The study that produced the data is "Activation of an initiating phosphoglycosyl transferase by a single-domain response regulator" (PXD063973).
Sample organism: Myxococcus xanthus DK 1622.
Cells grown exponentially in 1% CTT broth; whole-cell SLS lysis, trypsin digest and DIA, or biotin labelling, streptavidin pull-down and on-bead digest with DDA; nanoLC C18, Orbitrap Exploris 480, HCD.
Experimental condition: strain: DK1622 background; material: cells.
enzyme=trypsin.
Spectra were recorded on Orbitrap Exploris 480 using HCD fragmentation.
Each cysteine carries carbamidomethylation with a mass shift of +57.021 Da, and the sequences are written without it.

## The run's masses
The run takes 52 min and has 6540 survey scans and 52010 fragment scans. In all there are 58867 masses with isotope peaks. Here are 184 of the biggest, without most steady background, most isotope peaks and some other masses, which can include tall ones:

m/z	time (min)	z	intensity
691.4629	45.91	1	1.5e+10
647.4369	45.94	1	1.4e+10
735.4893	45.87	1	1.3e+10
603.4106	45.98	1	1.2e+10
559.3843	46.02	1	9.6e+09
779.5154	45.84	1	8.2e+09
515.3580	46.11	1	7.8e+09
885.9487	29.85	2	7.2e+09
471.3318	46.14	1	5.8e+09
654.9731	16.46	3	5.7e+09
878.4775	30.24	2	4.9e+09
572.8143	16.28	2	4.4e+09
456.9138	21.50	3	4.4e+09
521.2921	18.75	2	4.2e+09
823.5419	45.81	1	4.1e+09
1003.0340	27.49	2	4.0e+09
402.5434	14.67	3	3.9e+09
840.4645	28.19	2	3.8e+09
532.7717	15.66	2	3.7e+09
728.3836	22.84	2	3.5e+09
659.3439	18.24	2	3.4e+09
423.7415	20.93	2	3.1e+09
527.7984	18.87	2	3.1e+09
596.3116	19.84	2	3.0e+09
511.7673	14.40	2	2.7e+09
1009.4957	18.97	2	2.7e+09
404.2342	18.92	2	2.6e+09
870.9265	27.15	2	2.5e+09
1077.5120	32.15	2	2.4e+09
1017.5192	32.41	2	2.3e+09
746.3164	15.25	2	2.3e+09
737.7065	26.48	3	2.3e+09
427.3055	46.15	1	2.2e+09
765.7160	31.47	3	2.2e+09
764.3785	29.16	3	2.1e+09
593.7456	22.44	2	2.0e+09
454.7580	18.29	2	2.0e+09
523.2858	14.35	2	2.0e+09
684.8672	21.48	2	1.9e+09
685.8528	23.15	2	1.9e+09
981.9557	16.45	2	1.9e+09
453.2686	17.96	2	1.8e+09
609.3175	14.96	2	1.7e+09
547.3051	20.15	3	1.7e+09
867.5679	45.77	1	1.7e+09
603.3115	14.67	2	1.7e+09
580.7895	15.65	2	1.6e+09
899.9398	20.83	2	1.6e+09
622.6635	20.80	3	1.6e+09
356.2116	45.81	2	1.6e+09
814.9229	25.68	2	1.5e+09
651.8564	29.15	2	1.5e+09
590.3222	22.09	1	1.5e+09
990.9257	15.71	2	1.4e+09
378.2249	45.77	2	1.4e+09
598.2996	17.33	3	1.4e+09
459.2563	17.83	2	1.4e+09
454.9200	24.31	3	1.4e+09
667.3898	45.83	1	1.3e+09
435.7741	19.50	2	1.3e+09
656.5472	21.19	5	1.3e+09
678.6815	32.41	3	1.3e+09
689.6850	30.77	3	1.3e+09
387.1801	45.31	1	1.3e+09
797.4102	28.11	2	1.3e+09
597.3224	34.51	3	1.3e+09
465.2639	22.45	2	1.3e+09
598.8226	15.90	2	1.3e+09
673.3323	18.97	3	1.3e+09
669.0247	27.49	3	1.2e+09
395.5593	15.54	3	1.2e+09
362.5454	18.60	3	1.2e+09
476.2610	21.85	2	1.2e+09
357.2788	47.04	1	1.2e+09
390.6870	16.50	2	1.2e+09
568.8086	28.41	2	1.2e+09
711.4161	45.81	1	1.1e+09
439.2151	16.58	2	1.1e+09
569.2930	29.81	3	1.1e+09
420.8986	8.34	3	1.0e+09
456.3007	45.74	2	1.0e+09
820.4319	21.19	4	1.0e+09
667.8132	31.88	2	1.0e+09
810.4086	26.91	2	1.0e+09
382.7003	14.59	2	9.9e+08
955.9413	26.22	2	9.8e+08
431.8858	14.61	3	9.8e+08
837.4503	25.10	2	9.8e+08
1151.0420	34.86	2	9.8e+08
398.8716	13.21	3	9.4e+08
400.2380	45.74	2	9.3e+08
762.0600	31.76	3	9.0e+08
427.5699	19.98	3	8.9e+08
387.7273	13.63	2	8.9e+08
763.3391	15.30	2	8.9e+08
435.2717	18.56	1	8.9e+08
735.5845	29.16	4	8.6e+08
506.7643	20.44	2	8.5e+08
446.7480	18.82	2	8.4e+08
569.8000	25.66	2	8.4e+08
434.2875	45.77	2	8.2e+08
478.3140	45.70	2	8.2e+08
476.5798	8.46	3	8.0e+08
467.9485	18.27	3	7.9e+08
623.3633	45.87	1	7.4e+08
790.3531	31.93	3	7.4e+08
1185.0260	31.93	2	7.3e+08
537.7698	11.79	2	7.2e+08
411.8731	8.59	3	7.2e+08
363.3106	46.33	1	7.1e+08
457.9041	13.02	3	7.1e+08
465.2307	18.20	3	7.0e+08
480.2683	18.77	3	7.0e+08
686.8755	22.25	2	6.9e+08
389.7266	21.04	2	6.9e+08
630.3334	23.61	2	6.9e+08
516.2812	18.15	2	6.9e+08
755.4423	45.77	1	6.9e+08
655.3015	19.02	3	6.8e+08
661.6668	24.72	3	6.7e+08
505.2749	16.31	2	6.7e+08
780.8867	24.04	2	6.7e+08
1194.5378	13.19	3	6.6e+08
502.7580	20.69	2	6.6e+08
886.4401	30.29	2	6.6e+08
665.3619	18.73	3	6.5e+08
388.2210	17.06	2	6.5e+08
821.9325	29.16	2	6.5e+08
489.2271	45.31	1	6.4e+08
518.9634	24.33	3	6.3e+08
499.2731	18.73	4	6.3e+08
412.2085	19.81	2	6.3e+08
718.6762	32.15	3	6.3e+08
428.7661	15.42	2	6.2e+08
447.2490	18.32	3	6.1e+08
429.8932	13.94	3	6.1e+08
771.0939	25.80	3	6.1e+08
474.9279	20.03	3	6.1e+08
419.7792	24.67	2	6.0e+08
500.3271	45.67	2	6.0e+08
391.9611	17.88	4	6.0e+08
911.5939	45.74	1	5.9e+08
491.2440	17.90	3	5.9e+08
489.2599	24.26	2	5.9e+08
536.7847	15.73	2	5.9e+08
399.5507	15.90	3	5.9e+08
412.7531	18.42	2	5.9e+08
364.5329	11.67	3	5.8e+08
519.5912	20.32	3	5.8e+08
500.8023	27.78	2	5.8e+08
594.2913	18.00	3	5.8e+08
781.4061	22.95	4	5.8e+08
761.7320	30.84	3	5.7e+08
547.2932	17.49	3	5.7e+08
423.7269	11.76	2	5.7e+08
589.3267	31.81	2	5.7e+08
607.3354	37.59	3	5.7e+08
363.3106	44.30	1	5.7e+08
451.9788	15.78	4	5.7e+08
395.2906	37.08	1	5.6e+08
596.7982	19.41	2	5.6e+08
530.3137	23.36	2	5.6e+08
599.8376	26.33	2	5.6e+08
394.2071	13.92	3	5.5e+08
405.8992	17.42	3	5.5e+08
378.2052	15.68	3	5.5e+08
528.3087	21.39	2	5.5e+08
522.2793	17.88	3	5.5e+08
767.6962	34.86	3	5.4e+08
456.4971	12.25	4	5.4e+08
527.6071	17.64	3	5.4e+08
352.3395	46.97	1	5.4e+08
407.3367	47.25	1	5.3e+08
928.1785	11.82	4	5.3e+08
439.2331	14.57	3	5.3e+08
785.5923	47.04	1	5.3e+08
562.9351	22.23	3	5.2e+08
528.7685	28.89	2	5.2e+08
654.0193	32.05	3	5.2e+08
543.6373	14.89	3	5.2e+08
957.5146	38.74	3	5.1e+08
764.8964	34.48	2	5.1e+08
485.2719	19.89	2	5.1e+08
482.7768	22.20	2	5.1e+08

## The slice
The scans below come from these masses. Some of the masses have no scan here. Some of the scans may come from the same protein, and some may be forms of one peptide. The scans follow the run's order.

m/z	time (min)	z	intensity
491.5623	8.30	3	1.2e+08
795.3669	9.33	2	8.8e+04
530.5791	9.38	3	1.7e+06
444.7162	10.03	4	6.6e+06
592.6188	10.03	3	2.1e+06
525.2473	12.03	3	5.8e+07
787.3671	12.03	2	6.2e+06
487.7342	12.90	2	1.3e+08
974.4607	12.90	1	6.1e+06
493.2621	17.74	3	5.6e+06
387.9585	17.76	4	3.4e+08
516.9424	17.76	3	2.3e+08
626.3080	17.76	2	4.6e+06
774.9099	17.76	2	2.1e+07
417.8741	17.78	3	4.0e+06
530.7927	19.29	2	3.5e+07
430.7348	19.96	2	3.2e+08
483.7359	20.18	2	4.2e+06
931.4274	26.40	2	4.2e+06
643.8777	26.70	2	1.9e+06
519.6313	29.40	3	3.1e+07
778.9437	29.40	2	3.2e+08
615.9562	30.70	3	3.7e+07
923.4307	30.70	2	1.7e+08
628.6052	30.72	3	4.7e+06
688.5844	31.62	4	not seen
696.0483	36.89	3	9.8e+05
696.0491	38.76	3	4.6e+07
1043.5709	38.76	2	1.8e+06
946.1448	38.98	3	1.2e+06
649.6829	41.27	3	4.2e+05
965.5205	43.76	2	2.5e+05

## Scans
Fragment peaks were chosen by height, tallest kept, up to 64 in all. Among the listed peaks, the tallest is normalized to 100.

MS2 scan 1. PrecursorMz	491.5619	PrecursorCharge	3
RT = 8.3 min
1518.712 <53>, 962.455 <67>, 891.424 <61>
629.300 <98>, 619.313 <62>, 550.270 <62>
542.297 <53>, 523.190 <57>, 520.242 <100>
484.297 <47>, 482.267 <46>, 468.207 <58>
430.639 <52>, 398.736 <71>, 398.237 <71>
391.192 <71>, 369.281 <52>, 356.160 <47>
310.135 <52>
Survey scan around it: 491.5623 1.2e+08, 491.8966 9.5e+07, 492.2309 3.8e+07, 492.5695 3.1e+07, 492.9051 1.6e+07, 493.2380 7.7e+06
Top candidate: SQASHAGSQVESER
Match confidence: very strong
Not ruled out: -
Protein: histidine kinase (MXAN_0612, Q1DEP3)
Peak identities:
356.160 b4-H2O
391.192 y3
520.242 y4
550.270 y10++
619.313 y5
629.300 y12++
891.424 y8
962.455 y9

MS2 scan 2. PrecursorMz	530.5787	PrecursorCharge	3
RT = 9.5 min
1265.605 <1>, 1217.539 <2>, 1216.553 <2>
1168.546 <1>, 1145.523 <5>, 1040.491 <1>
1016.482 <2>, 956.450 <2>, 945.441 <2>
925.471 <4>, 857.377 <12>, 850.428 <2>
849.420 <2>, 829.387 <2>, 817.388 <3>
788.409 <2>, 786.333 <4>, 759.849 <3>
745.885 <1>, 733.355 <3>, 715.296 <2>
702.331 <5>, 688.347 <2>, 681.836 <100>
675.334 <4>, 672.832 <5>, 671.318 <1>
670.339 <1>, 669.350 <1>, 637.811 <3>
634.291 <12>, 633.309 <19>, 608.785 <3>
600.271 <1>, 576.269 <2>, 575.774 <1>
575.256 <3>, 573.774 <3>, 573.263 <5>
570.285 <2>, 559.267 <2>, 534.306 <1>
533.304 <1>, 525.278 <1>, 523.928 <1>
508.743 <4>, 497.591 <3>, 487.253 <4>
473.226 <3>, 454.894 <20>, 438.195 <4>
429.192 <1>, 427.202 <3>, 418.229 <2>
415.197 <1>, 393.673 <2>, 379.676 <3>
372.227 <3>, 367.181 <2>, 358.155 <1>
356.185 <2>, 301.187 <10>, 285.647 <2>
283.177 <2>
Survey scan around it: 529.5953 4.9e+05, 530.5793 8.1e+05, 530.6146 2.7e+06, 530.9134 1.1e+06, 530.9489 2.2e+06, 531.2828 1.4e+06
Top candidate: ADEQRDAAVM[Oxidation]DAPGK
Match confidence: very strong
Not ruled out: -
Protein: histidine kinase (MXAN_0612, Q1DEP3)
Peak identities:
283.177 y3-H2O
301.187 y3
358.155 b6++
367.181 y7++
372.227 y4
393.673 b7++
429.192 b8++
487.253 y5
570.285 y6-CH4SO
573.774 y11++
600.271 b5
634.291 y6
637.811 y12++
670.339 y13-CH4SO++
702.331 y13++
715.296 b6
733.355 y7
759.849 y14++
786.333 b7
857.377 b8
956.450 b9

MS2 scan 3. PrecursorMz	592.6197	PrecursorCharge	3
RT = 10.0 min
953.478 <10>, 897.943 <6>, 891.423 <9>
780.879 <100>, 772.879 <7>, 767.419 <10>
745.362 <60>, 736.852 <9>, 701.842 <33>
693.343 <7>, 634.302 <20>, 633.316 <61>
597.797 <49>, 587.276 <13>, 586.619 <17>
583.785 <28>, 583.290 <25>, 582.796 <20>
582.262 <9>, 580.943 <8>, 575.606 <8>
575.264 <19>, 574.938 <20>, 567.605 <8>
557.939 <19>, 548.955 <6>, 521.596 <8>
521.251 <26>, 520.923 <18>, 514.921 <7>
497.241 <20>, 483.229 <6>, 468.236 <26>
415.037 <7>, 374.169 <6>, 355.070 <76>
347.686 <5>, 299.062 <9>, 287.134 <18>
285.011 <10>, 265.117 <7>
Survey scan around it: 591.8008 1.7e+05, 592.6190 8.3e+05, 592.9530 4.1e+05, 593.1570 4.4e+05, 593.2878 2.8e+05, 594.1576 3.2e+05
Top candidate: SQASHAGSQVESERFR
Match confidence: strong
Not ruled out: -
Protein: histidine kinase (MXAN_0612, Q1DEP3)
Peak identities:
287.134 b3
347.686 y5++
374.169 b4
497.241 y13+++
520.923 y14+++
582.262 b6
586.619 p-H2O+++
597.797 y10++
633.316 y11++
701.842 y12++
736.852 y13-NH3++
745.362 y13++
780.879 y14++

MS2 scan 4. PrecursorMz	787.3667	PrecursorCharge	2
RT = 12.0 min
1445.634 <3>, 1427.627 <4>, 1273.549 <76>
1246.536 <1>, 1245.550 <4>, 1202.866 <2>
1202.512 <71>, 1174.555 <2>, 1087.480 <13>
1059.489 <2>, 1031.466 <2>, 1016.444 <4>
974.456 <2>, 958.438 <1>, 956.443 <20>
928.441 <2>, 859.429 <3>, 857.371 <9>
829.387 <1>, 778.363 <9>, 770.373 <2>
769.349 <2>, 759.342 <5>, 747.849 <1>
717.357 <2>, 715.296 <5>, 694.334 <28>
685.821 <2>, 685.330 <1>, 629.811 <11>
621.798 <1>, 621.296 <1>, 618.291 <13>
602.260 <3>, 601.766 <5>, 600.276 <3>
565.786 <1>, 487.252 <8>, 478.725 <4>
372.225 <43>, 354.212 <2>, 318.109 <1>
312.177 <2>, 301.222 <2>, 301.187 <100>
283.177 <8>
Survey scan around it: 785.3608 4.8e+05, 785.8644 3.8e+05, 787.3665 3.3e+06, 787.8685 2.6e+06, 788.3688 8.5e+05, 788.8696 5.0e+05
Against scan 2, the neutral mass is about 16.00 Da lighter. Shared peaks include that scan's b5, b6, b8, b9, y3, y4 and y5. Shifted by that mass, divided by the ion's charge: scan 2's y6 to 618.291, y7 to 717.357, y11++ to 565.786, y12++ to 629.811, y13++ to 694.334.
Top candidate: ADEQRDAAVMDAPGK
Match confidence: very strong
Not ruled out: -
Protein: histidine kinase (MXAN_0612, Q1DEP3)
Peak identities:
283.177 y3-H2O
301.187 y3
318.109 int(MDA)
354.212 y4-H2O
372.225 y4
478.725 b9++
487.252 y5
565.786 y11++
600.276 b5
601.766 b11++
618.291 y6
621.296 y12-NH3++
621.798 y12-NH3++ iso1
629.811 y12++
685.330 y13-H2O++
685.821 y13-NH3++
694.334 y13++
715.296 b6
717.357 y7
770.373 y8-H2O
778.363 p-H2O++
857.371 b8
859.429 y9
956.443 b9
974.456 y10
1059.489 a10
1087.480 b10
1202.512 b11
1245.550 a12
1273.549 b12
1427.627 b14

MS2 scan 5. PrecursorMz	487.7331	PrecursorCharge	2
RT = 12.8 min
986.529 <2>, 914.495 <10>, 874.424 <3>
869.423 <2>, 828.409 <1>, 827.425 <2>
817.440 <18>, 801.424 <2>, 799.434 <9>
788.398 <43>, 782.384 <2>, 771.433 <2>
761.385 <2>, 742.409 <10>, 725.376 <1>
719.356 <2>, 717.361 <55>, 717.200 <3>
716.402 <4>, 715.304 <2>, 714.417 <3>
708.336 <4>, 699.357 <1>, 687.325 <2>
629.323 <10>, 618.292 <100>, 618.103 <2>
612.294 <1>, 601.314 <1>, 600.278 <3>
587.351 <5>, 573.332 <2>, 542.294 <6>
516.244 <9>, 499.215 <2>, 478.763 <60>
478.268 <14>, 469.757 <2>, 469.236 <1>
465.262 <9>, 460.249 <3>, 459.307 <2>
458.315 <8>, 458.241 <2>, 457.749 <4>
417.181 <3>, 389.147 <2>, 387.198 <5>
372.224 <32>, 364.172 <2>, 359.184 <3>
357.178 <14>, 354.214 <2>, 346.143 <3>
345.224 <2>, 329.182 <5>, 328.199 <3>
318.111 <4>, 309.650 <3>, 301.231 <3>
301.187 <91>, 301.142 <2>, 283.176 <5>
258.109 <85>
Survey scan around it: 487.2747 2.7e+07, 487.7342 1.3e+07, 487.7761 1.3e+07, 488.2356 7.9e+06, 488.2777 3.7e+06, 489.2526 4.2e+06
Against scan 4, this peptide measures about 599.27 Da lighter. The peaks in common include scan 4's y3, y4, y6 and y7. Moved by the same mass: scan 4's b8 to 258.109 (b3 here), b9 to 357.178 (b4 here).
Top candidate: DAAVMDAPGK
Match confidence: very strong
Not ruled out: -
Protein: histidine kinase (MXAN_0612, Q1DEP3)
Peak identities:
258.109 b3
283.176 y3-H2O
301.187 y3
309.650 y6++
318.111 int(MDA)
329.182 a4
346.143 int(VMD)
354.214 y4-H2O
357.178 b4
359.184 y7++
372.224 y4
417.181 int(AVMD)
469.236 y5-H2O
600.278 y6-H2O
618.292 y6
699.357 y7-H2O
717.361 y7
788.398 y8
Probable co-eluting peptide: RTEELLGR, 2+, precursor 487.28. Ions: y3 345.224, b3 387.198, b4 516.244, y5 587.351, b5 629.323, b6 742.409, b7 799.434, y7 817.440

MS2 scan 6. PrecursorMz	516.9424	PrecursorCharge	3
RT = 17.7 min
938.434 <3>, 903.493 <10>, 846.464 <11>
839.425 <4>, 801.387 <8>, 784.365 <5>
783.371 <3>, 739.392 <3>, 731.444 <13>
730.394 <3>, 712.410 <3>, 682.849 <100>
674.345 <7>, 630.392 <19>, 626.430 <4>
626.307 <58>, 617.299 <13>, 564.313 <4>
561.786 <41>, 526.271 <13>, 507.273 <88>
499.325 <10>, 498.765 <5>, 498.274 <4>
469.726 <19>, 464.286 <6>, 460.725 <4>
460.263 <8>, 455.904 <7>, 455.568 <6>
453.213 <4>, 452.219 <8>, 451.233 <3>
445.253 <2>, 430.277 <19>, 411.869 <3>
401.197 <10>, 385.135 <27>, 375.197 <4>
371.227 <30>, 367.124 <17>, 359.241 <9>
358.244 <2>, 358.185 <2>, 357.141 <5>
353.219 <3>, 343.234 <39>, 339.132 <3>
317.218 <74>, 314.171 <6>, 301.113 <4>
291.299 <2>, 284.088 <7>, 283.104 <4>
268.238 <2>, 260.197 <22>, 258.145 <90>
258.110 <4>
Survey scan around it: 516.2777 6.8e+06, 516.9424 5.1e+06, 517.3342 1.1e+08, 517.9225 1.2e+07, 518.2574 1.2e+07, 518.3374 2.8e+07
Top candidate: ALLEAIHPEDRER
Match confidence: very strong
Not ruled out: -
Protein: histidine kinase (MXAN_0612, Q1DEP3)
Peak identities:
314.171 int(LEA)
401.197 y6++
451.233 int(EAIH)
455.568 y11+++
455.904 y11+++ iso1
460.263 y3
460.725 y7-H2O++
469.726 y7++
526.271 y8++
561.786 y9++
617.299 y10-H2O++
626.307 y10++
682.849 y11++
730.394 y12-H2O++
739.392 y12++
783.371 y6-H2O
784.365 y6-NH3
801.387 y6
938.434 y7
Probable co-eluting peptide: QGDTLSAIAR, 2+, precursor 516.28. Ions: b3 301.113, y3 359.241, y4 430.277, y6 630.392, y7 731.444, y8 846.464, y9 903.493

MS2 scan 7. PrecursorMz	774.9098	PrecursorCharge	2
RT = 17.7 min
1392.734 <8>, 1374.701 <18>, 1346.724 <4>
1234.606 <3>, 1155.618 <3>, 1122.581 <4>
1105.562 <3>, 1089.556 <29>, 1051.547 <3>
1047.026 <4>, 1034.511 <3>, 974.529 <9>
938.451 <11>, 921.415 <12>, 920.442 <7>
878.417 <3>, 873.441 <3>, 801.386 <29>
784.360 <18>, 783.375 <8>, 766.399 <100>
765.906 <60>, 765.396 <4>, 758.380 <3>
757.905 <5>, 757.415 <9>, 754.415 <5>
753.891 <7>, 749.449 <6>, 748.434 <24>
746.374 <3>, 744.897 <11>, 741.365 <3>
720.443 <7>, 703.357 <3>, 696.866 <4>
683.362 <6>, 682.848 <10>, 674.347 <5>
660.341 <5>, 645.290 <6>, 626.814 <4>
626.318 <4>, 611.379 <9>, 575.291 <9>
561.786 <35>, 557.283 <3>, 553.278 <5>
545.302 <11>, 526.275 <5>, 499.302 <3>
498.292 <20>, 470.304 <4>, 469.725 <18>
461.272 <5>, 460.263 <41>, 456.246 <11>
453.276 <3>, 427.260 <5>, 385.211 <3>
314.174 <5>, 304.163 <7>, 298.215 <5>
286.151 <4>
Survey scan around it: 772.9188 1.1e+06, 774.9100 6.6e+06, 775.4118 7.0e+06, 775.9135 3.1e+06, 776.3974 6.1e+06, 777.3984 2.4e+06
Same neutral mass as scan 6, in a different charge state and at about the same time. Shared peaks include scan 6's y3, y6, y7, y7++, y8++, y9++, y10++ and y11++.
Top candidate: ALLEAIHPEDRER
Match confidence: very strong
Not ruled out: -
Protein: histidine kinase (MXAN_0612, Q1DEP3)
Peak identities:
286.151 y2-H2O
298.215 b3
304.163 y2
314.174 int(LEA)
427.260 b4
460.263 y3
469.725 y7++
498.292 b5
526.275 y8++
553.278 y9-NH3++
557.283 y4-H2O
561.786 y9++
575.291 y4
611.379 b6
626.318 y10++
626.814 y10++ iso1
674.347 y11-NH3++
682.848 y11++
720.443 a7
748.434 b7
765.906 p-H2O++
766.399 p-NH3++
783.375 y6-H2O
784.360 y6-NH3
801.386 y6
920.442 y7-H2O
921.415 y7-NH3
938.451 y7
974.529 b9
1034.511 y8-NH3
1051.547 y8
1089.556 b10
1122.581 y9
1374.701 b12

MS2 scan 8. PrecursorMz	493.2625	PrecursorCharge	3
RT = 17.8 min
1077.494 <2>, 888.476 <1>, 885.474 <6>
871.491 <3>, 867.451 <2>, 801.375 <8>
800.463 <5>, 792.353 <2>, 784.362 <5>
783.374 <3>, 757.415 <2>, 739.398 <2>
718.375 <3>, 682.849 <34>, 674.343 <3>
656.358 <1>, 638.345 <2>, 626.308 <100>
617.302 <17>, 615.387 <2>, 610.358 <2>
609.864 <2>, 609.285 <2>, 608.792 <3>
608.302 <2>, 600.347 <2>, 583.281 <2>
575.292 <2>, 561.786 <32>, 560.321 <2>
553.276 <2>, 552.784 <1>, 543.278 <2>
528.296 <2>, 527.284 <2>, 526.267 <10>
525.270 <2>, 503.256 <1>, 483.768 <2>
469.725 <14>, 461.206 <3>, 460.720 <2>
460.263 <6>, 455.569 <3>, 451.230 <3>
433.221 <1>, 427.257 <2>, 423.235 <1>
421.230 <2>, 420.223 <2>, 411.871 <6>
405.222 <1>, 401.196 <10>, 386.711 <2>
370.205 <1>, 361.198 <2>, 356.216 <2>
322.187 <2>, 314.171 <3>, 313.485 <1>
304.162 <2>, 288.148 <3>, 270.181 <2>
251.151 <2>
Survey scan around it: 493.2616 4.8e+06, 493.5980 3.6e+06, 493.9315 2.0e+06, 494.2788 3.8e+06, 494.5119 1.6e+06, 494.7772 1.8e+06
Against scan 7, the neutral mass is about 71.04 Da lighter. The two peak together, so the shorter may have broken off the longer in the ion source. Shared peaks include that scan's y2, y3, y4, y7++, y8++, y9++, y10++ and y11++. Shifted by that mass: that scan's b4 to 356.216 (b3 here), b5 to 427.257 (b4 here).
Top candidate: LLEAIHPEDRER
Match confidence: very strong
Not ruled out: -
Protein: histidine kinase (MXAN_0612, Q1DEP3)
Peak identities:
251.151 int(IH)
288.148 y4++
304.162 y2
314.171 int(LEA)
322.187 int(AIH)
356.216 b3
401.196 y6++
427.257 b4
451.230 int(EAIH)
455.569 y11+++
460.263 y3
460.720 y7-H2O++
469.725 y7++
526.267 y8++
552.784 y9-H2O++
553.276 y9-NH3++
561.786 y9++
575.292 y4
617.302 y10-H2O++
626.308 y10++
682.849 y11++
783.374 y6-H2O
784.362 y6-NH3

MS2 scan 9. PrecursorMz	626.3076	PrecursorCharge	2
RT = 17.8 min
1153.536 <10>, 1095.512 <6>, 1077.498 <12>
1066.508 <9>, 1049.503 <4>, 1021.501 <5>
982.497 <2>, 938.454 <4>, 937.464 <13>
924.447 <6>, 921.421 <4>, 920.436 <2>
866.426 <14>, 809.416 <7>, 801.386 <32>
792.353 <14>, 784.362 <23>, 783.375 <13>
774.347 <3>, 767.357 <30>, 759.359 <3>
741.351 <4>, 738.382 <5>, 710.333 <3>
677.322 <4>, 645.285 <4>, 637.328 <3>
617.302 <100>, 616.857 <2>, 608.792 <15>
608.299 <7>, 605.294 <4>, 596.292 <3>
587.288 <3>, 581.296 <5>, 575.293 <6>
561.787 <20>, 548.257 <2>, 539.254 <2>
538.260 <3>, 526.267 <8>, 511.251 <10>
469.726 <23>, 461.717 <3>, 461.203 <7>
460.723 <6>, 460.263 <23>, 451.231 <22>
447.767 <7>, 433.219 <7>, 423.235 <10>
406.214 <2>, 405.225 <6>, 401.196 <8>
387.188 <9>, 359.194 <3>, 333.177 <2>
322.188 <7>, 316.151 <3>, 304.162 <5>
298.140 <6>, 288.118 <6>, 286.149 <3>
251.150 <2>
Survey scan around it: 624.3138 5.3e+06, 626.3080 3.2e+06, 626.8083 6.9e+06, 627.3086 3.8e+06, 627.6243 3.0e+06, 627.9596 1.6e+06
Against scan 8, this peptide measures about 226.17 Da lighter. The two peak together, so the shorter may have broken off the longer in the ion source. Shared peaks include scan 8's y2, y3, y4, y6++, y7++, y8++ and y9++.
Top candidate: EAIHPEDRER
Match confidence: very strong
Not ruled out: -
Protein: histidine kinase (MXAN_0612, Q1DEP3)
Peak identities:
251.150 int(IH)
286.149 y2-H2O
304.162 y2
322.188 int(AIH)
401.196 y6++
423.235 a4
433.219 b4-H2O
451.231 b4
460.263 y3
460.723 y7-H2O++
469.726 y7++
526.267 y8++
539.254 b9++
561.787 y9++
575.293 y4
617.302 p-H2O++
677.322 b6
774.347 b7-H2O
783.375 y6-H2O
784.362 y6-NH3
792.353 b7
801.386 y6
920.436 y7-H2O
921.421 y7-NH3
938.454 y7
1049.503 a9
1077.498 b9

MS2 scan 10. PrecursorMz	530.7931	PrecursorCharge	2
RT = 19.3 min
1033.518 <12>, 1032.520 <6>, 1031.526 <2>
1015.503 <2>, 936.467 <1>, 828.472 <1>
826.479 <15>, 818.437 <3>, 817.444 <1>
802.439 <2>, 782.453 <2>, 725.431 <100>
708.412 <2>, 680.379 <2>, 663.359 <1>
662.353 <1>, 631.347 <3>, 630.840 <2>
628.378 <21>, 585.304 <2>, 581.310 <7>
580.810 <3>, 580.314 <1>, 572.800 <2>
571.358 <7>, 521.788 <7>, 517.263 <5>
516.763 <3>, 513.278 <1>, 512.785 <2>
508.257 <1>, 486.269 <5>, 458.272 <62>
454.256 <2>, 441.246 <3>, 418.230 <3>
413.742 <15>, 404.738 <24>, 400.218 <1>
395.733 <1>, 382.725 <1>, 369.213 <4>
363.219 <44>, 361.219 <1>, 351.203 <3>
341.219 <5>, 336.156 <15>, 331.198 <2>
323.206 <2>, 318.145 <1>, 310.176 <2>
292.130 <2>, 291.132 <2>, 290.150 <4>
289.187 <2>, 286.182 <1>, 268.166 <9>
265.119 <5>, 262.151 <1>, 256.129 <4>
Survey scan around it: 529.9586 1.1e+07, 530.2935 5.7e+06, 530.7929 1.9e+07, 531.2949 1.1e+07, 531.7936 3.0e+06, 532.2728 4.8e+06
Top candidate: AYTPGIPVSR
Match confidence: very strong
Not ruled out: -
Protein: histidine kinase (MXAN_0612, Q1DEP3)
Peak identities:
256.129 int(TPG)
262.151 y2
265.119 int(YT)
268.166 int(PGI)
286.182 y5++
318.145 b3-H2O
336.156 b3
361.219 y3
363.219 y7++
369.213 int(TPGI)
404.738 y8-H2O++
413.742 y8++
441.246 y4-NH3
458.272 y4
486.269 y9-H2O++
521.788 p-H2O++
571.358 y5
585.304 b6-H2O
628.378 y6
725.431 y7
826.479 y8

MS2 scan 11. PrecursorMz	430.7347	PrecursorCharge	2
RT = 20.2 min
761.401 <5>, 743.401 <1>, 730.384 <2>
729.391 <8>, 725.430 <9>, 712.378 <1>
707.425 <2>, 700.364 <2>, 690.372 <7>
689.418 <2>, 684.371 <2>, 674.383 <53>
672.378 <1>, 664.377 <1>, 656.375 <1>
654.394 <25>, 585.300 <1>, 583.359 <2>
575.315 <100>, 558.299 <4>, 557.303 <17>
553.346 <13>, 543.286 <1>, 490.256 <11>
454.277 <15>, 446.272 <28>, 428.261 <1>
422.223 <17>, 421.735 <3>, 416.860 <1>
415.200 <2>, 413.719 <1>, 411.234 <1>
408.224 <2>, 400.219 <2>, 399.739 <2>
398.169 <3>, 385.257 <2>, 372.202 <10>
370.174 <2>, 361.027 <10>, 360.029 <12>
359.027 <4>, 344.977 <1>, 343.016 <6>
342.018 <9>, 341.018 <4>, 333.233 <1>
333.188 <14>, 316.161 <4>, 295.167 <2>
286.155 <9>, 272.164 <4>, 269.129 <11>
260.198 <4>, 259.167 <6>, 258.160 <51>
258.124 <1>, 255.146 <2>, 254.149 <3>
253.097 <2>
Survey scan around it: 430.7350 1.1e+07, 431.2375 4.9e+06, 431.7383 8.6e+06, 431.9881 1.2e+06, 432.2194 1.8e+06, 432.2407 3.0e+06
Top candidate: WVELSAR
Match confidence: strong
Not ruled out: -
Protein: histidine kinase (MXAN_0612, Q1DEP3)
Peak identities:
258.160 a2
286.155 b2
316.161 y3-NH3
333.188 y3
415.200 b3
422.223 p-NH3++
428.261 y4-H2O
446.272 y4
557.303 y5-H2O
575.315 y5
656.375 y6-H2O
674.383 y6

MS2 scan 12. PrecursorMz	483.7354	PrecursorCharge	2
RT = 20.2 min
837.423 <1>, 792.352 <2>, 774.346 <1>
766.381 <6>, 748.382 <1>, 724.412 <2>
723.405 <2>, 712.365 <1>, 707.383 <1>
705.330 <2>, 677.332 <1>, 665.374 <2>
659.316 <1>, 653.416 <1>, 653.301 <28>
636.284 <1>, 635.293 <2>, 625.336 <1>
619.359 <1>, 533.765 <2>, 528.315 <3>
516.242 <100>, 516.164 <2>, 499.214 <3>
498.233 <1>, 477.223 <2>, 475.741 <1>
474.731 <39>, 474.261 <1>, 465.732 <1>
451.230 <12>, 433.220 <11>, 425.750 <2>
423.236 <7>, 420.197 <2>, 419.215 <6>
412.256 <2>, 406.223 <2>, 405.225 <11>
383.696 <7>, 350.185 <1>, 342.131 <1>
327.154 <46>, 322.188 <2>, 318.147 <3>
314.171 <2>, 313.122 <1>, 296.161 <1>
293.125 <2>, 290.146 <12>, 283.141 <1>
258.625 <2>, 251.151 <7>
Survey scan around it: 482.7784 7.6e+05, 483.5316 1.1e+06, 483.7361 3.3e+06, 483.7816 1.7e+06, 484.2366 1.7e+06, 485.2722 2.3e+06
Compared with scan 9, this peptide measures about 285.14 Da lighter. Shared peaks include that scan's b4, b6 and b7. Shifted by that mass, divided by the ion's charge: scan 9's y4 to 290.146 (y2 here), y6 to 516.242 (y4 here), y6++ to 258.625 (y4++ here), y7 to 653.301 (y5 here), y7++ to 327.154 (y5++ here).
Top candidate: EAIHPEDR
Match confidence: very strong
Not ruled out: -
Protein: histidine kinase (MXAN_0612, Q1DEP3)
Peak identities:
251.151 int(IH)
258.625 y4++
290.146 y2
296.161 b3-H2O
314.171 b3
318.147 y5-H2O++
322.188 int(AIH)
327.154 y5++
342.131 int(PED)
383.696 y6++
419.215 y7++
423.236 a4
433.220 b4-H2O
451.230 b4
474.731 p-H2O++
498.233 y4-H2O
499.214 y4-NH3
516.242 y4
635.293 y5-H2O
653.301 y5
659.316 b6-H2O
677.332 b6
748.382 y6-H2O
766.381 y6
774.346 b7-H2O
792.352 b7
837.423 y7

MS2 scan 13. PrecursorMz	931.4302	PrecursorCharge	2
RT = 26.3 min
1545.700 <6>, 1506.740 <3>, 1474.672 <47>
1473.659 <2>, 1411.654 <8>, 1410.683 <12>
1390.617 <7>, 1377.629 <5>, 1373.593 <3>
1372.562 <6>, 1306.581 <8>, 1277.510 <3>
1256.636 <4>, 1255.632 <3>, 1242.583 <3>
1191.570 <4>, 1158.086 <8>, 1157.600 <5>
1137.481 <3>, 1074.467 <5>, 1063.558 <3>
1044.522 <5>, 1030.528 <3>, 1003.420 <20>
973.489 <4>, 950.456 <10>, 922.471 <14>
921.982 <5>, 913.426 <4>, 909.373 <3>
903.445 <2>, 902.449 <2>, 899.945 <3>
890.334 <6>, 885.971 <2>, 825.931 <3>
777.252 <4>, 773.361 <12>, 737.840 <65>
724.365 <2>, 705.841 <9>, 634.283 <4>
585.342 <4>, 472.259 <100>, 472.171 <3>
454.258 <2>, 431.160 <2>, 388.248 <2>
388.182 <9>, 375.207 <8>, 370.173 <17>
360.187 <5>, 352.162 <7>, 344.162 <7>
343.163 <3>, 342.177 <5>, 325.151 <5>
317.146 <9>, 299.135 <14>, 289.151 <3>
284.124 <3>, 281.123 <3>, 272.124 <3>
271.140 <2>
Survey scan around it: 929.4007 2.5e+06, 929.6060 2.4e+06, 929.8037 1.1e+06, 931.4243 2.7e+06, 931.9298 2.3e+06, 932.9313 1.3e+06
Top candidate: ASGTAPADM[Oxidation]ACDLLPPMK
Match confidence: very strong
Not ruled out: -
Protein: histidine kinase (MXAN_0612, Q1DEP3)
Peak identities:
284.124 int(PAD)
289.151 a4
299.135 b4-H2O
317.146 b4
360.187 a5
370.173 b5-H2O
375.207 y3
388.182 b5
431.160 int(PADM[Oxidation])
472.259 y4
585.342 y5
705.841 y13-CH4SO++
737.840 y13++
773.361 y14++
973.489 y8
1044.522 y9
1191.570 y10
1242.583 y11-CH4SO
1277.510 b13
1306.581 y11
1377.629 y12
1410.683 y13-CH4SO
1474.672 y13
1545.700 y14

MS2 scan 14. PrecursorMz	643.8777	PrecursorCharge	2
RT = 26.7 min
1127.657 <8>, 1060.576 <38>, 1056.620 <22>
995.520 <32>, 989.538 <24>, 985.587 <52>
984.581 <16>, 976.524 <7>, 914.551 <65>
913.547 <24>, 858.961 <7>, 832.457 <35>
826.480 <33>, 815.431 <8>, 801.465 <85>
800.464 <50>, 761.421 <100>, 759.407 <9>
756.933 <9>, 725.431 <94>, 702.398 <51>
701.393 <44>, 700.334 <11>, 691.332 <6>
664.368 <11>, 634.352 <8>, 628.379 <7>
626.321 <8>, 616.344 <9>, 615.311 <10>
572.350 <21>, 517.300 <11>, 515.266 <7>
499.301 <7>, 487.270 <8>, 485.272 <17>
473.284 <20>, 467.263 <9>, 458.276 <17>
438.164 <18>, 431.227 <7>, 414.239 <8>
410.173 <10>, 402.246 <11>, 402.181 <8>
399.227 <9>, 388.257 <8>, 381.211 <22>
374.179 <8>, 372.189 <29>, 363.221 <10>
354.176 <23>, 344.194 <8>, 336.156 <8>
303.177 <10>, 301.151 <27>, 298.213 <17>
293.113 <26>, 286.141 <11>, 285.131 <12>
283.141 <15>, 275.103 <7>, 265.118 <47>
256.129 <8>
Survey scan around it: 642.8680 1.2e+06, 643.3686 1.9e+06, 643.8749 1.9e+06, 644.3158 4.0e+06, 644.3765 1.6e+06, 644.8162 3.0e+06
Against scan 10, this peptide measures about 226.17 Da heavier. The peaks in common include that scan's y4, y6, y7, y7++ and y8.
Top candidate: LLAYTPGIPVSR
Match confidence: very strong
Not ruled out: -
Protein: histidine kinase (MXAN_0612, Q1DEP3)
Peak identities:
298.213 b3
344.194 y3-NH3
363.221 y7++
458.276 y4
628.379 y6
725.431 y7
826.480 y8
989.538 y9
1060.576 y10

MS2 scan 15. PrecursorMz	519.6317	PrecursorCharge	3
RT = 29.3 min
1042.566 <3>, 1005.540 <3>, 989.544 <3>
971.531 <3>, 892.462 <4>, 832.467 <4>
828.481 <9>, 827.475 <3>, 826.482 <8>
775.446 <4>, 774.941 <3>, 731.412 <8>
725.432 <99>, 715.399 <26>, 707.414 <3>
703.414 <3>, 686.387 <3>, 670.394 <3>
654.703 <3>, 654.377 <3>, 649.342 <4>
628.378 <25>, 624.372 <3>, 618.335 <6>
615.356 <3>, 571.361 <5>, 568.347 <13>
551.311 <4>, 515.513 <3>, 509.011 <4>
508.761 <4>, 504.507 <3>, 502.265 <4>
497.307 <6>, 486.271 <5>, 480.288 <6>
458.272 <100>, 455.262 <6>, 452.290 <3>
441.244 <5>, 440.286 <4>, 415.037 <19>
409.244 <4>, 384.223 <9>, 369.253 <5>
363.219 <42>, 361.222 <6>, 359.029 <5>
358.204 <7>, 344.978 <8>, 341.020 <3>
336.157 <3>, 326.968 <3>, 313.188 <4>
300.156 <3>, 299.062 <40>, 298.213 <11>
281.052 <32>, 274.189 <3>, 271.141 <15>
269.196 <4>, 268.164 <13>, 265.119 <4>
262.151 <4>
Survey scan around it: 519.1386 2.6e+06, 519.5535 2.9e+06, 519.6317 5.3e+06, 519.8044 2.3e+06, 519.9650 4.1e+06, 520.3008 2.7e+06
Relative to scan 14, the neutral mass is about 270.13 Da heavier. The peaks in common include scan 14's y4, y6, y7, y7++, y8 and y9. Moved by the same mass: scan 14's b3 to 568.347 (b6 here).
Top candidate: AQALLAYTPGIPVSR
Match confidence: very strong
Not ruled out: -
Protein: histidine kinase (MXAN_0612, Q1DEP3)
Peak identities:
262.151 y2
265.119 int(YT)
268.164 int(PGI)
271.141 b3
298.213 int(ALL)
313.188 int(QAL)
336.157 int(AYT)
361.222 y3
363.219 y7++
369.253 int(ALLA)
384.223 b4
441.244 y4-NH3
458.272 y4
480.288 b5-NH3
486.271 y9-H2O++
497.307 b5
551.311 b6-NH3
568.347 b6
571.361 y5
628.378 y6
670.394 y13-H2O++
703.414 a7
707.414 y7-H2O
725.432 y7
731.412 b7
826.482 y8
832.467 b8
971.531 y9-H2O
989.544 y9
1042.566 y10-H2O

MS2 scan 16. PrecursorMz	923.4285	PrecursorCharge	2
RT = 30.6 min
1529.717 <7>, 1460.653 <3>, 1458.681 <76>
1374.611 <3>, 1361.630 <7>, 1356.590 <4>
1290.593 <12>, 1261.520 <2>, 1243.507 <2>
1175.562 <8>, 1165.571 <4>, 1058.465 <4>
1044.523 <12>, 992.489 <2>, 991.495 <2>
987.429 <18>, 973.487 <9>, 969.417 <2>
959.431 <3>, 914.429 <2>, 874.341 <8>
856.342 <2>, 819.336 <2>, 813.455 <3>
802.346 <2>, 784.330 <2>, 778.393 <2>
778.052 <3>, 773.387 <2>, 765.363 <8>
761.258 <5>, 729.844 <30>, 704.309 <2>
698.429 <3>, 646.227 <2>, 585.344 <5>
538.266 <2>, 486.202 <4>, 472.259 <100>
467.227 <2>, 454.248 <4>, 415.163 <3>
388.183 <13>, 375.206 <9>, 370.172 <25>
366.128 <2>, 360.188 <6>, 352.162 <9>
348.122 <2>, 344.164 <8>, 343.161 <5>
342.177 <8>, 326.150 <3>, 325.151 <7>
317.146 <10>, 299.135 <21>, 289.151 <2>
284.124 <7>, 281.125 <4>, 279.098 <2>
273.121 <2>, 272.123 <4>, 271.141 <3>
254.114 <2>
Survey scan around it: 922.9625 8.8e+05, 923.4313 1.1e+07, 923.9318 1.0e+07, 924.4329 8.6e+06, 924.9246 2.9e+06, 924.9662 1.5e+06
Against scan 13, this peptide measures about 16.00 Da lighter. Recurring here: scan 13's b4, b5, y3, y4, y5, y8 and y9. Shifted by that mass: scan 13's b13 to 1261.520, y10 to 1175.562, y11 to 1290.593, y12 to 1361.630, y13 to 1458.681.
Top candidate: ASGTAPADMACDLLPPMK
Match confidence: very strong
Not ruled out: -
Protein: histidine kinase (MXAN_0612, Q1DEP3)
Peak identities:
284.124 int(PAD)
289.151 a4
299.135 b4-H2O
317.146 b4
360.188 a5
370.172 b5-H2O
375.206 y3
388.183 b5
415.163 int(PADM)
454.248 y4-H2O
467.227 b6-H2O
472.259 y4
486.202 int(PADMA)
538.266 b7-H2O
585.344 y5
698.429 y6
729.844 y13++
765.363 y14++
784.330 b9-H2O
802.346 b9
813.455 y7
914.429 p-H2O++
973.487 y8
1044.523 y9
1175.562 y10
1243.507 b13-H2O
1261.520 b13
1290.593 y11
1356.590 b14-H2O
1361.630 y12
1374.611 b14
1458.681 y13
1529.717 y14

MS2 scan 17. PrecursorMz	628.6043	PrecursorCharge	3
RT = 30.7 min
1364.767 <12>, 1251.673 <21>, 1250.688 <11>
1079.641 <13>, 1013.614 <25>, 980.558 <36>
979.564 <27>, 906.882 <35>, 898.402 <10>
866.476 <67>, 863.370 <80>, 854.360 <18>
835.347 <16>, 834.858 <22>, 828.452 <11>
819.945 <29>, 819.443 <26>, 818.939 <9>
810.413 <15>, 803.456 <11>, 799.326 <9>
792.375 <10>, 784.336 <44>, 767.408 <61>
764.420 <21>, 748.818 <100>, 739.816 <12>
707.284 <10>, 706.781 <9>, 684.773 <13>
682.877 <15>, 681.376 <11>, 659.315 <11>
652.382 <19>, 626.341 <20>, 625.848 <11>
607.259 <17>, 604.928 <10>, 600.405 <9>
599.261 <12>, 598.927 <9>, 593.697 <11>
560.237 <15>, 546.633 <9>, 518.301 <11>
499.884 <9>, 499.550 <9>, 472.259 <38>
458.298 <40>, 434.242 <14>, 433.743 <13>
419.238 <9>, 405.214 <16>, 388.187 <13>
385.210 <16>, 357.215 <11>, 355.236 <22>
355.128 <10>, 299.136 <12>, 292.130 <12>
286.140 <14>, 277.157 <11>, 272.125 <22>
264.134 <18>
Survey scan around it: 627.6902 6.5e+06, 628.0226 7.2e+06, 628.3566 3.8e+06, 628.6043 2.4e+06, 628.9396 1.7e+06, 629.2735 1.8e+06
Top candidate: ASGTAPADMACDLLPPMK with a calcium ion in place of two protons (+37.947 Da) (unlocalised)
Match confidence: weak
Not ruled out: -
Protein: histidine kinase (MXAN_0612, Q1DEP3), if the peptide is right
Peak identities:
299.136 b4-H2O
388.187 b5
472.259 y4
604.928 y17+++
607.259 y10++
739.816 y13-H2O++
748.818 y13++
784.336 y14++
834.858 y15++
854.360 y16-H2O++
863.370 y16++
906.882 y17++

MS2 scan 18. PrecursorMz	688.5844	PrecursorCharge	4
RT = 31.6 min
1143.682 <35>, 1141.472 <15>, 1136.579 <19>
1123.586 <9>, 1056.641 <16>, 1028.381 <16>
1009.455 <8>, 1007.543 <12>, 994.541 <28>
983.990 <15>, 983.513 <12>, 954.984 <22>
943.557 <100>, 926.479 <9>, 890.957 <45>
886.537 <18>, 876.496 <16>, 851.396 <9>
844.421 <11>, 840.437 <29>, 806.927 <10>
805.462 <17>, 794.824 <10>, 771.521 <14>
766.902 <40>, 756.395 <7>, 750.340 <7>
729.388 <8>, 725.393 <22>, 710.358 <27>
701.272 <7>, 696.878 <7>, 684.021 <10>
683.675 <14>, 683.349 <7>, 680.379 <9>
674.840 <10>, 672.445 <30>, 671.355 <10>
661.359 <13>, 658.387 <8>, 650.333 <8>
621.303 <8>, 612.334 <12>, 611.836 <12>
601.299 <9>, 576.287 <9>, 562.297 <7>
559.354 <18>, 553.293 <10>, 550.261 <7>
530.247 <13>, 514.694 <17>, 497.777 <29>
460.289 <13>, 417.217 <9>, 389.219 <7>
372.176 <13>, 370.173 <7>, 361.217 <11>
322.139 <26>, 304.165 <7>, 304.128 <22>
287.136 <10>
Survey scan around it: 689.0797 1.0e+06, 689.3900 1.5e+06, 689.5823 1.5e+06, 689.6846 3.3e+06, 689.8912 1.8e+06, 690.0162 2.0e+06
Top candidate: MMGHELPDDLYGAVVEPLGHVSAASR
Match confidence: strong
Not ruled out: -
Protein: a variant or close relative of histidine kinase (MXAN_0612, Q1DEP3)
Peak identities:
497.777 y10++
553.293 y11-H2O++
562.297 y11++
611.836 y12++
612.334 y12++ iso1
661.359 y13++
696.878 y14++
710.358 y7-NH3
725.393 y15++
806.927 y16++
994.541 y10
1123.586 y11
Probable co-eluting peptide: YASIGDVIVVSVR, 2+, precursor 689.39. Ions: b3 322.139, y3 361.217, y4 460.289, y5 559.354, y6 672.445, y8 886.537, y9 943.557, y10 1056.641

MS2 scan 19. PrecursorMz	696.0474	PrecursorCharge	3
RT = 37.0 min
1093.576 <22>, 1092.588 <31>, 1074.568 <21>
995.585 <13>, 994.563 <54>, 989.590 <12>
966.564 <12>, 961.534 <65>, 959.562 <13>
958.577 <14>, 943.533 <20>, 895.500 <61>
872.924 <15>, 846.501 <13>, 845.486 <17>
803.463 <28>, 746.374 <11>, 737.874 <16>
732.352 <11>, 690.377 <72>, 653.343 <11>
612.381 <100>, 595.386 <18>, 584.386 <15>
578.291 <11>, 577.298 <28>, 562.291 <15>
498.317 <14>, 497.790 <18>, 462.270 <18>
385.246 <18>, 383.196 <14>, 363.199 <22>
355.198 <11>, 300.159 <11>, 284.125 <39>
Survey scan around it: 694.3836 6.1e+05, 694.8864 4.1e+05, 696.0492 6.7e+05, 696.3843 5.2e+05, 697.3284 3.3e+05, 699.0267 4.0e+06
Top candidate: RALATVPGEVMGTLLDVTSR
Match confidence: strong
Not ruled out: -
Protein: histidine kinase (MXAN_0612, Q1DEP3)
Peak identities:
284.125 int(PGE)
355.198 int(TVPG)
363.199 y3
383.196 int(VPGE)
385.246 int(LATV)
462.270 y4
497.790 b10++
577.298 y5
584.386 a6
612.381 b6
690.377 y6
737.874 y14++
803.463 y7
895.500 b9
943.533 y9-H2O
961.534 y9
994.563 b10
1074.568 y10-H2O
1092.588 y10

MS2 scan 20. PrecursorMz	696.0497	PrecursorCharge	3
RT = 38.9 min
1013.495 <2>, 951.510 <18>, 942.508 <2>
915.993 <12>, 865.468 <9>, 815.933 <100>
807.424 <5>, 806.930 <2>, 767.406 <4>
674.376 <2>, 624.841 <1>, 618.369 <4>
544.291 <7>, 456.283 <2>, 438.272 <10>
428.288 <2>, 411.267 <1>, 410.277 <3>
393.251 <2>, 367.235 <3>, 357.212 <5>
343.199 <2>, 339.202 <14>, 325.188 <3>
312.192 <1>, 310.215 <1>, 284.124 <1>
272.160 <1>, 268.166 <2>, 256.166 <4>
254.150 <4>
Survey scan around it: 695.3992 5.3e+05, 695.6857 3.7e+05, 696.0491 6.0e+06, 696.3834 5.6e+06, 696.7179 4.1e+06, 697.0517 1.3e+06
Top candidate: ALATVPGEVMGTLLDVTSRR
Match confidence: strong
Not ruled out: -
Protein: histidine kinase (MXAN_0612, Q1DEP3)
Peak identities:
254.150 int(VPG)
256.166 b3
272.160 int(ATV)
284.124 int(PGE)
339.202 b4-H2O
357.212 b4
428.288 a5
438.272 b5-H2O
456.283 b5
618.369 y5
624.841 y11++
674.376 y12++
767.406 y14++
806.930 y15-H2O++
807.424 y15-NH3++
815.933 y15++
865.468 y16++
915.993 y17++
942.508 y18-H2O++
951.510 y18++

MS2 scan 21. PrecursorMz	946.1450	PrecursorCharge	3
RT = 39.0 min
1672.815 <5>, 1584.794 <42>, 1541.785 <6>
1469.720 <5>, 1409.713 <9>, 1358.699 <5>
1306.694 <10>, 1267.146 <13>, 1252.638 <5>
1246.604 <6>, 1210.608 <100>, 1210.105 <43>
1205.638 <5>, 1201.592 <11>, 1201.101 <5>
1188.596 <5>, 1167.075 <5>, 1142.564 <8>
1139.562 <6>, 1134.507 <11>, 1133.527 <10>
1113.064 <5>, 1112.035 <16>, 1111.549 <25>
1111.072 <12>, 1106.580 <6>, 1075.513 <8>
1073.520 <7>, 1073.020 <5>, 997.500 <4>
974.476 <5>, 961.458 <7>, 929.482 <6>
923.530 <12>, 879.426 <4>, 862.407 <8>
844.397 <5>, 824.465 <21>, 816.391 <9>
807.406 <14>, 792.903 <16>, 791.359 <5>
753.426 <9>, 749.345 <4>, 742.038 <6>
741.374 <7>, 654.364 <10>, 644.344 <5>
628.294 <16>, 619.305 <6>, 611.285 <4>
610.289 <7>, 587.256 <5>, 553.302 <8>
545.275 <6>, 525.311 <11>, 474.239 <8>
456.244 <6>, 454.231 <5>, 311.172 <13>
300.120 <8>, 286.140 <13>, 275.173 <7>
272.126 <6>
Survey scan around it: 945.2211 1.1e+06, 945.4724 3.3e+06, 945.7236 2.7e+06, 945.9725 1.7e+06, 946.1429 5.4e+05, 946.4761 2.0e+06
Top candidate: ADGPLVAVNCAAIPEGLLESELFGHEK
Match confidence: strong
Not ruled out: -
Protein: Sigma-54 dependent DNA-binding response regulator (MXAN_5853, Q1D033)
Peak identities:
454.231 b5
553.302 b6
792.903 y14++
1075.513 y9
1139.562 b12
1142.564 y21++
1188.596 y10
1252.638 b13
1358.699 y12
1469.720 y13-H2O
1584.794 y14
Probable co-eluting peptide: TSEPNVYAVGDIIPTPMLAHMASAECVVAVEHIAGK, 4+, precursor 945.22. Ions: y3 275.173, b6 628.294, y6 654.364, y7 753.426, b7 791.359, y8 824.465, y9 923.530, b12 1246.604

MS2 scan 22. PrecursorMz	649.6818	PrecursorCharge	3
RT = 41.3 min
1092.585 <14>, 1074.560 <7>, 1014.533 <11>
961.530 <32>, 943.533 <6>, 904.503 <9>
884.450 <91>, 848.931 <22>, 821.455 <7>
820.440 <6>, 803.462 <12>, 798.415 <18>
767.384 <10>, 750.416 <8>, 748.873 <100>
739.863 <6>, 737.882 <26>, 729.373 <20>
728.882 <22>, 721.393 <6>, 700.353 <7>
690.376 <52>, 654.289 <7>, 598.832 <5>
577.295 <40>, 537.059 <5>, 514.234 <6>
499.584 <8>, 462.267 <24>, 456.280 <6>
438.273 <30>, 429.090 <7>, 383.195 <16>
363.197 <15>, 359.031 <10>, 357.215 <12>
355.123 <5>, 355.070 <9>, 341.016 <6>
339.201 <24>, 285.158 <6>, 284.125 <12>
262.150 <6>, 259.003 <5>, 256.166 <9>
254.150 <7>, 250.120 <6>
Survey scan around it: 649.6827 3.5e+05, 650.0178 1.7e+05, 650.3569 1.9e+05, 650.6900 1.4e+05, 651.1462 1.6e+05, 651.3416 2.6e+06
Top candidate: ALATVP[Oxidation]GEVMGTLLDVTSR at M+1
Match confidence: weak
Not ruled out: ALATVPGEVM[Oxidation]GTLLDVTSR at M+1 - weak
Protein: histidine kinase (MXAN_0612, Q1DEP3)
Peak identities for the leading candidate:
256.166 b3
262.150 y2
339.201 b4-H2O
357.215 b4
363.197 y3
438.273 b5-H2O
456.280 b5
462.267 y4
577.295 y5
690.376 y6
803.462 y7
904.503 y8
943.533 y9-H2O
961.530 y9
1074.560 y10-H2O
1092.585 y10

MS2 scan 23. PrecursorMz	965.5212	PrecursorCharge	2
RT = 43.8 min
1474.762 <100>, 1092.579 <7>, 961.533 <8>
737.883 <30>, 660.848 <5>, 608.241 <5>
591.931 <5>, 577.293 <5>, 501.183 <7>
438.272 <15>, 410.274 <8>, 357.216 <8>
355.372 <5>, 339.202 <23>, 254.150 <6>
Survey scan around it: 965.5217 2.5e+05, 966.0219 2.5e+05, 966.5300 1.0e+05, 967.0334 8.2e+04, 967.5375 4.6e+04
Against scan 19, the neutral mass is about 156.09 Da lighter. The peaks in common include scan 19's y5, y9, y10 and y14++.
Top candidate: ALATVPGEVMGTLLDVTSR
Match confidence: strong
Not ruled out: -
Protein: histidine kinase (MXAN_0612, Q1DEP3)
Peak identities:
254.150 int(VPG)
339.202 b4-H2O
357.216 b4
438.272 b5-H2O
577.293 y5
660.848 y12++
737.883 y14++
961.533 y9
1092.579 y10
1474.762 y14

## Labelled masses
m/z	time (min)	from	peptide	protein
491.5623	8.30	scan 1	SQASHAGSQVESER	histidine kinase (Q1DEP3)
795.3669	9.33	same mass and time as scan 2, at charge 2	ADEQRDAAVM[Oxidation]DAPGK	histidine kinase (Q1DEP3)
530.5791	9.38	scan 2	ADEQRDAAVM[Oxidation]DAPGK	histidine kinase (Q1DEP3)
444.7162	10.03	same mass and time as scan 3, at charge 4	SQASHAGSQVESERFR	histidine kinase (Q1DEP3)
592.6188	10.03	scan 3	SQASHAGSQVESERFR	histidine kinase (Q1DEP3)
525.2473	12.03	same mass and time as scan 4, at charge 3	ADEQRDAAVMDAPGK	histidine kinase (Q1DEP3)
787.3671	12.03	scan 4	ADEQRDAAVMDAPGK	histidine kinase (Q1DEP3)
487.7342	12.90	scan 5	DAAVMDAPGK	histidine kinase (Q1DEP3)
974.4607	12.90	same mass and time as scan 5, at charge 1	DAAVMDAPGK	histidine kinase (Q1DEP3)
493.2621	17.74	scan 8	LLEAIHPEDRER	histidine kinase (Q1DEP3)
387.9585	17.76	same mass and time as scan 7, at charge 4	ALLEAIHPEDRER	histidine kinase (Q1DEP3)
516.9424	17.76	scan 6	ALLEAIHPEDRER	histidine kinase (Q1DEP3)
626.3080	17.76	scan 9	EAIHPEDRER	histidine kinase (Q1DEP3)
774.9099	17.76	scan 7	ALLEAIHPEDRER	histidine kinase (Q1DEP3)
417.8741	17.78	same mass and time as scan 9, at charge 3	EAIHPEDRER	histidine kinase (Q1DEP3)
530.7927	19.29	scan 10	AYTPGIPVSR	histidine kinase (Q1DEP3)
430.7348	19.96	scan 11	WVELSAR	histidine kinase (Q1DEP3)
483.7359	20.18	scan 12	EAIHPEDR	histidine kinase (Q1DEP3)
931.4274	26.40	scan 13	ASGTAPADM[Oxidation]ACDLLPPMK	histidine kinase (Q1DEP3)
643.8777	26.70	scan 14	LLAYTPGIPVSR	histidine kinase (Q1DEP3)
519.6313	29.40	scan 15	AQALLAYTPGIPVSR	histidine kinase (Q1DEP3)
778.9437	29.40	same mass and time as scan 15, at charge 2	AQALLAYTPGIPVSR	histidine kinase (Q1DEP3)
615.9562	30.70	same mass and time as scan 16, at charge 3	ASGTAPADMACDLLPPMK	histidine kinase (Q1DEP3)
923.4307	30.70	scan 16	ASGTAPADMACDLLPPMK	histidine kinase (Q1DEP3)
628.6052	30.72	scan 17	ASGTAPADMACDLLPPMK + a calcium ion in place of two protons (+37.947 Da) (site open) (only a guess)	histidine kinase (Q1DEP3), if the peptide is right
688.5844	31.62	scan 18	MMGHELPDDLYGAVVEPLGHVSAASR	a variant or close relative of histidine kinase (Q1DEP3)
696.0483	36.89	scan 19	RALATVPGEVMGTLLDVTSR	histidine kinase (Q1DEP3)
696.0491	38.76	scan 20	ALATVPGEVMGTLLDVTSRR	histidine kinase (Q1DEP3)
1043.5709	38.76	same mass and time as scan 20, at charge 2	ALATVPGEVMGTLLDVTSRR	histidine kinase (Q1DEP3)
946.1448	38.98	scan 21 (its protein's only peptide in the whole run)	ADGPLVAVNCAAIPEGLLESELFGHEK	Sigma-54 dependent DNA-binding response regulator (Q1D033) (rests on one peptide)
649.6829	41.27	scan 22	ALATVP[Oxidation]GEVMGTLLDVTSR at M+1 (site uncertain)	histidine kinase (Q1DEP3)
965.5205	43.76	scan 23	ALATVPGEVMGTLLDVTSR	histidine kinase (Q1DEP3)

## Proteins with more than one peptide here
- Scans 1, 2, 3, 4, 5, 6, 7, 8, 9, 10, 11, 12, 13, 14, 15, 16, 18, 19, 20, 22 and 23: 17 peptides of histidine kinase (MXAN_0612, Q1DEP3) or of its close relatives. Scan 17 may belong here too.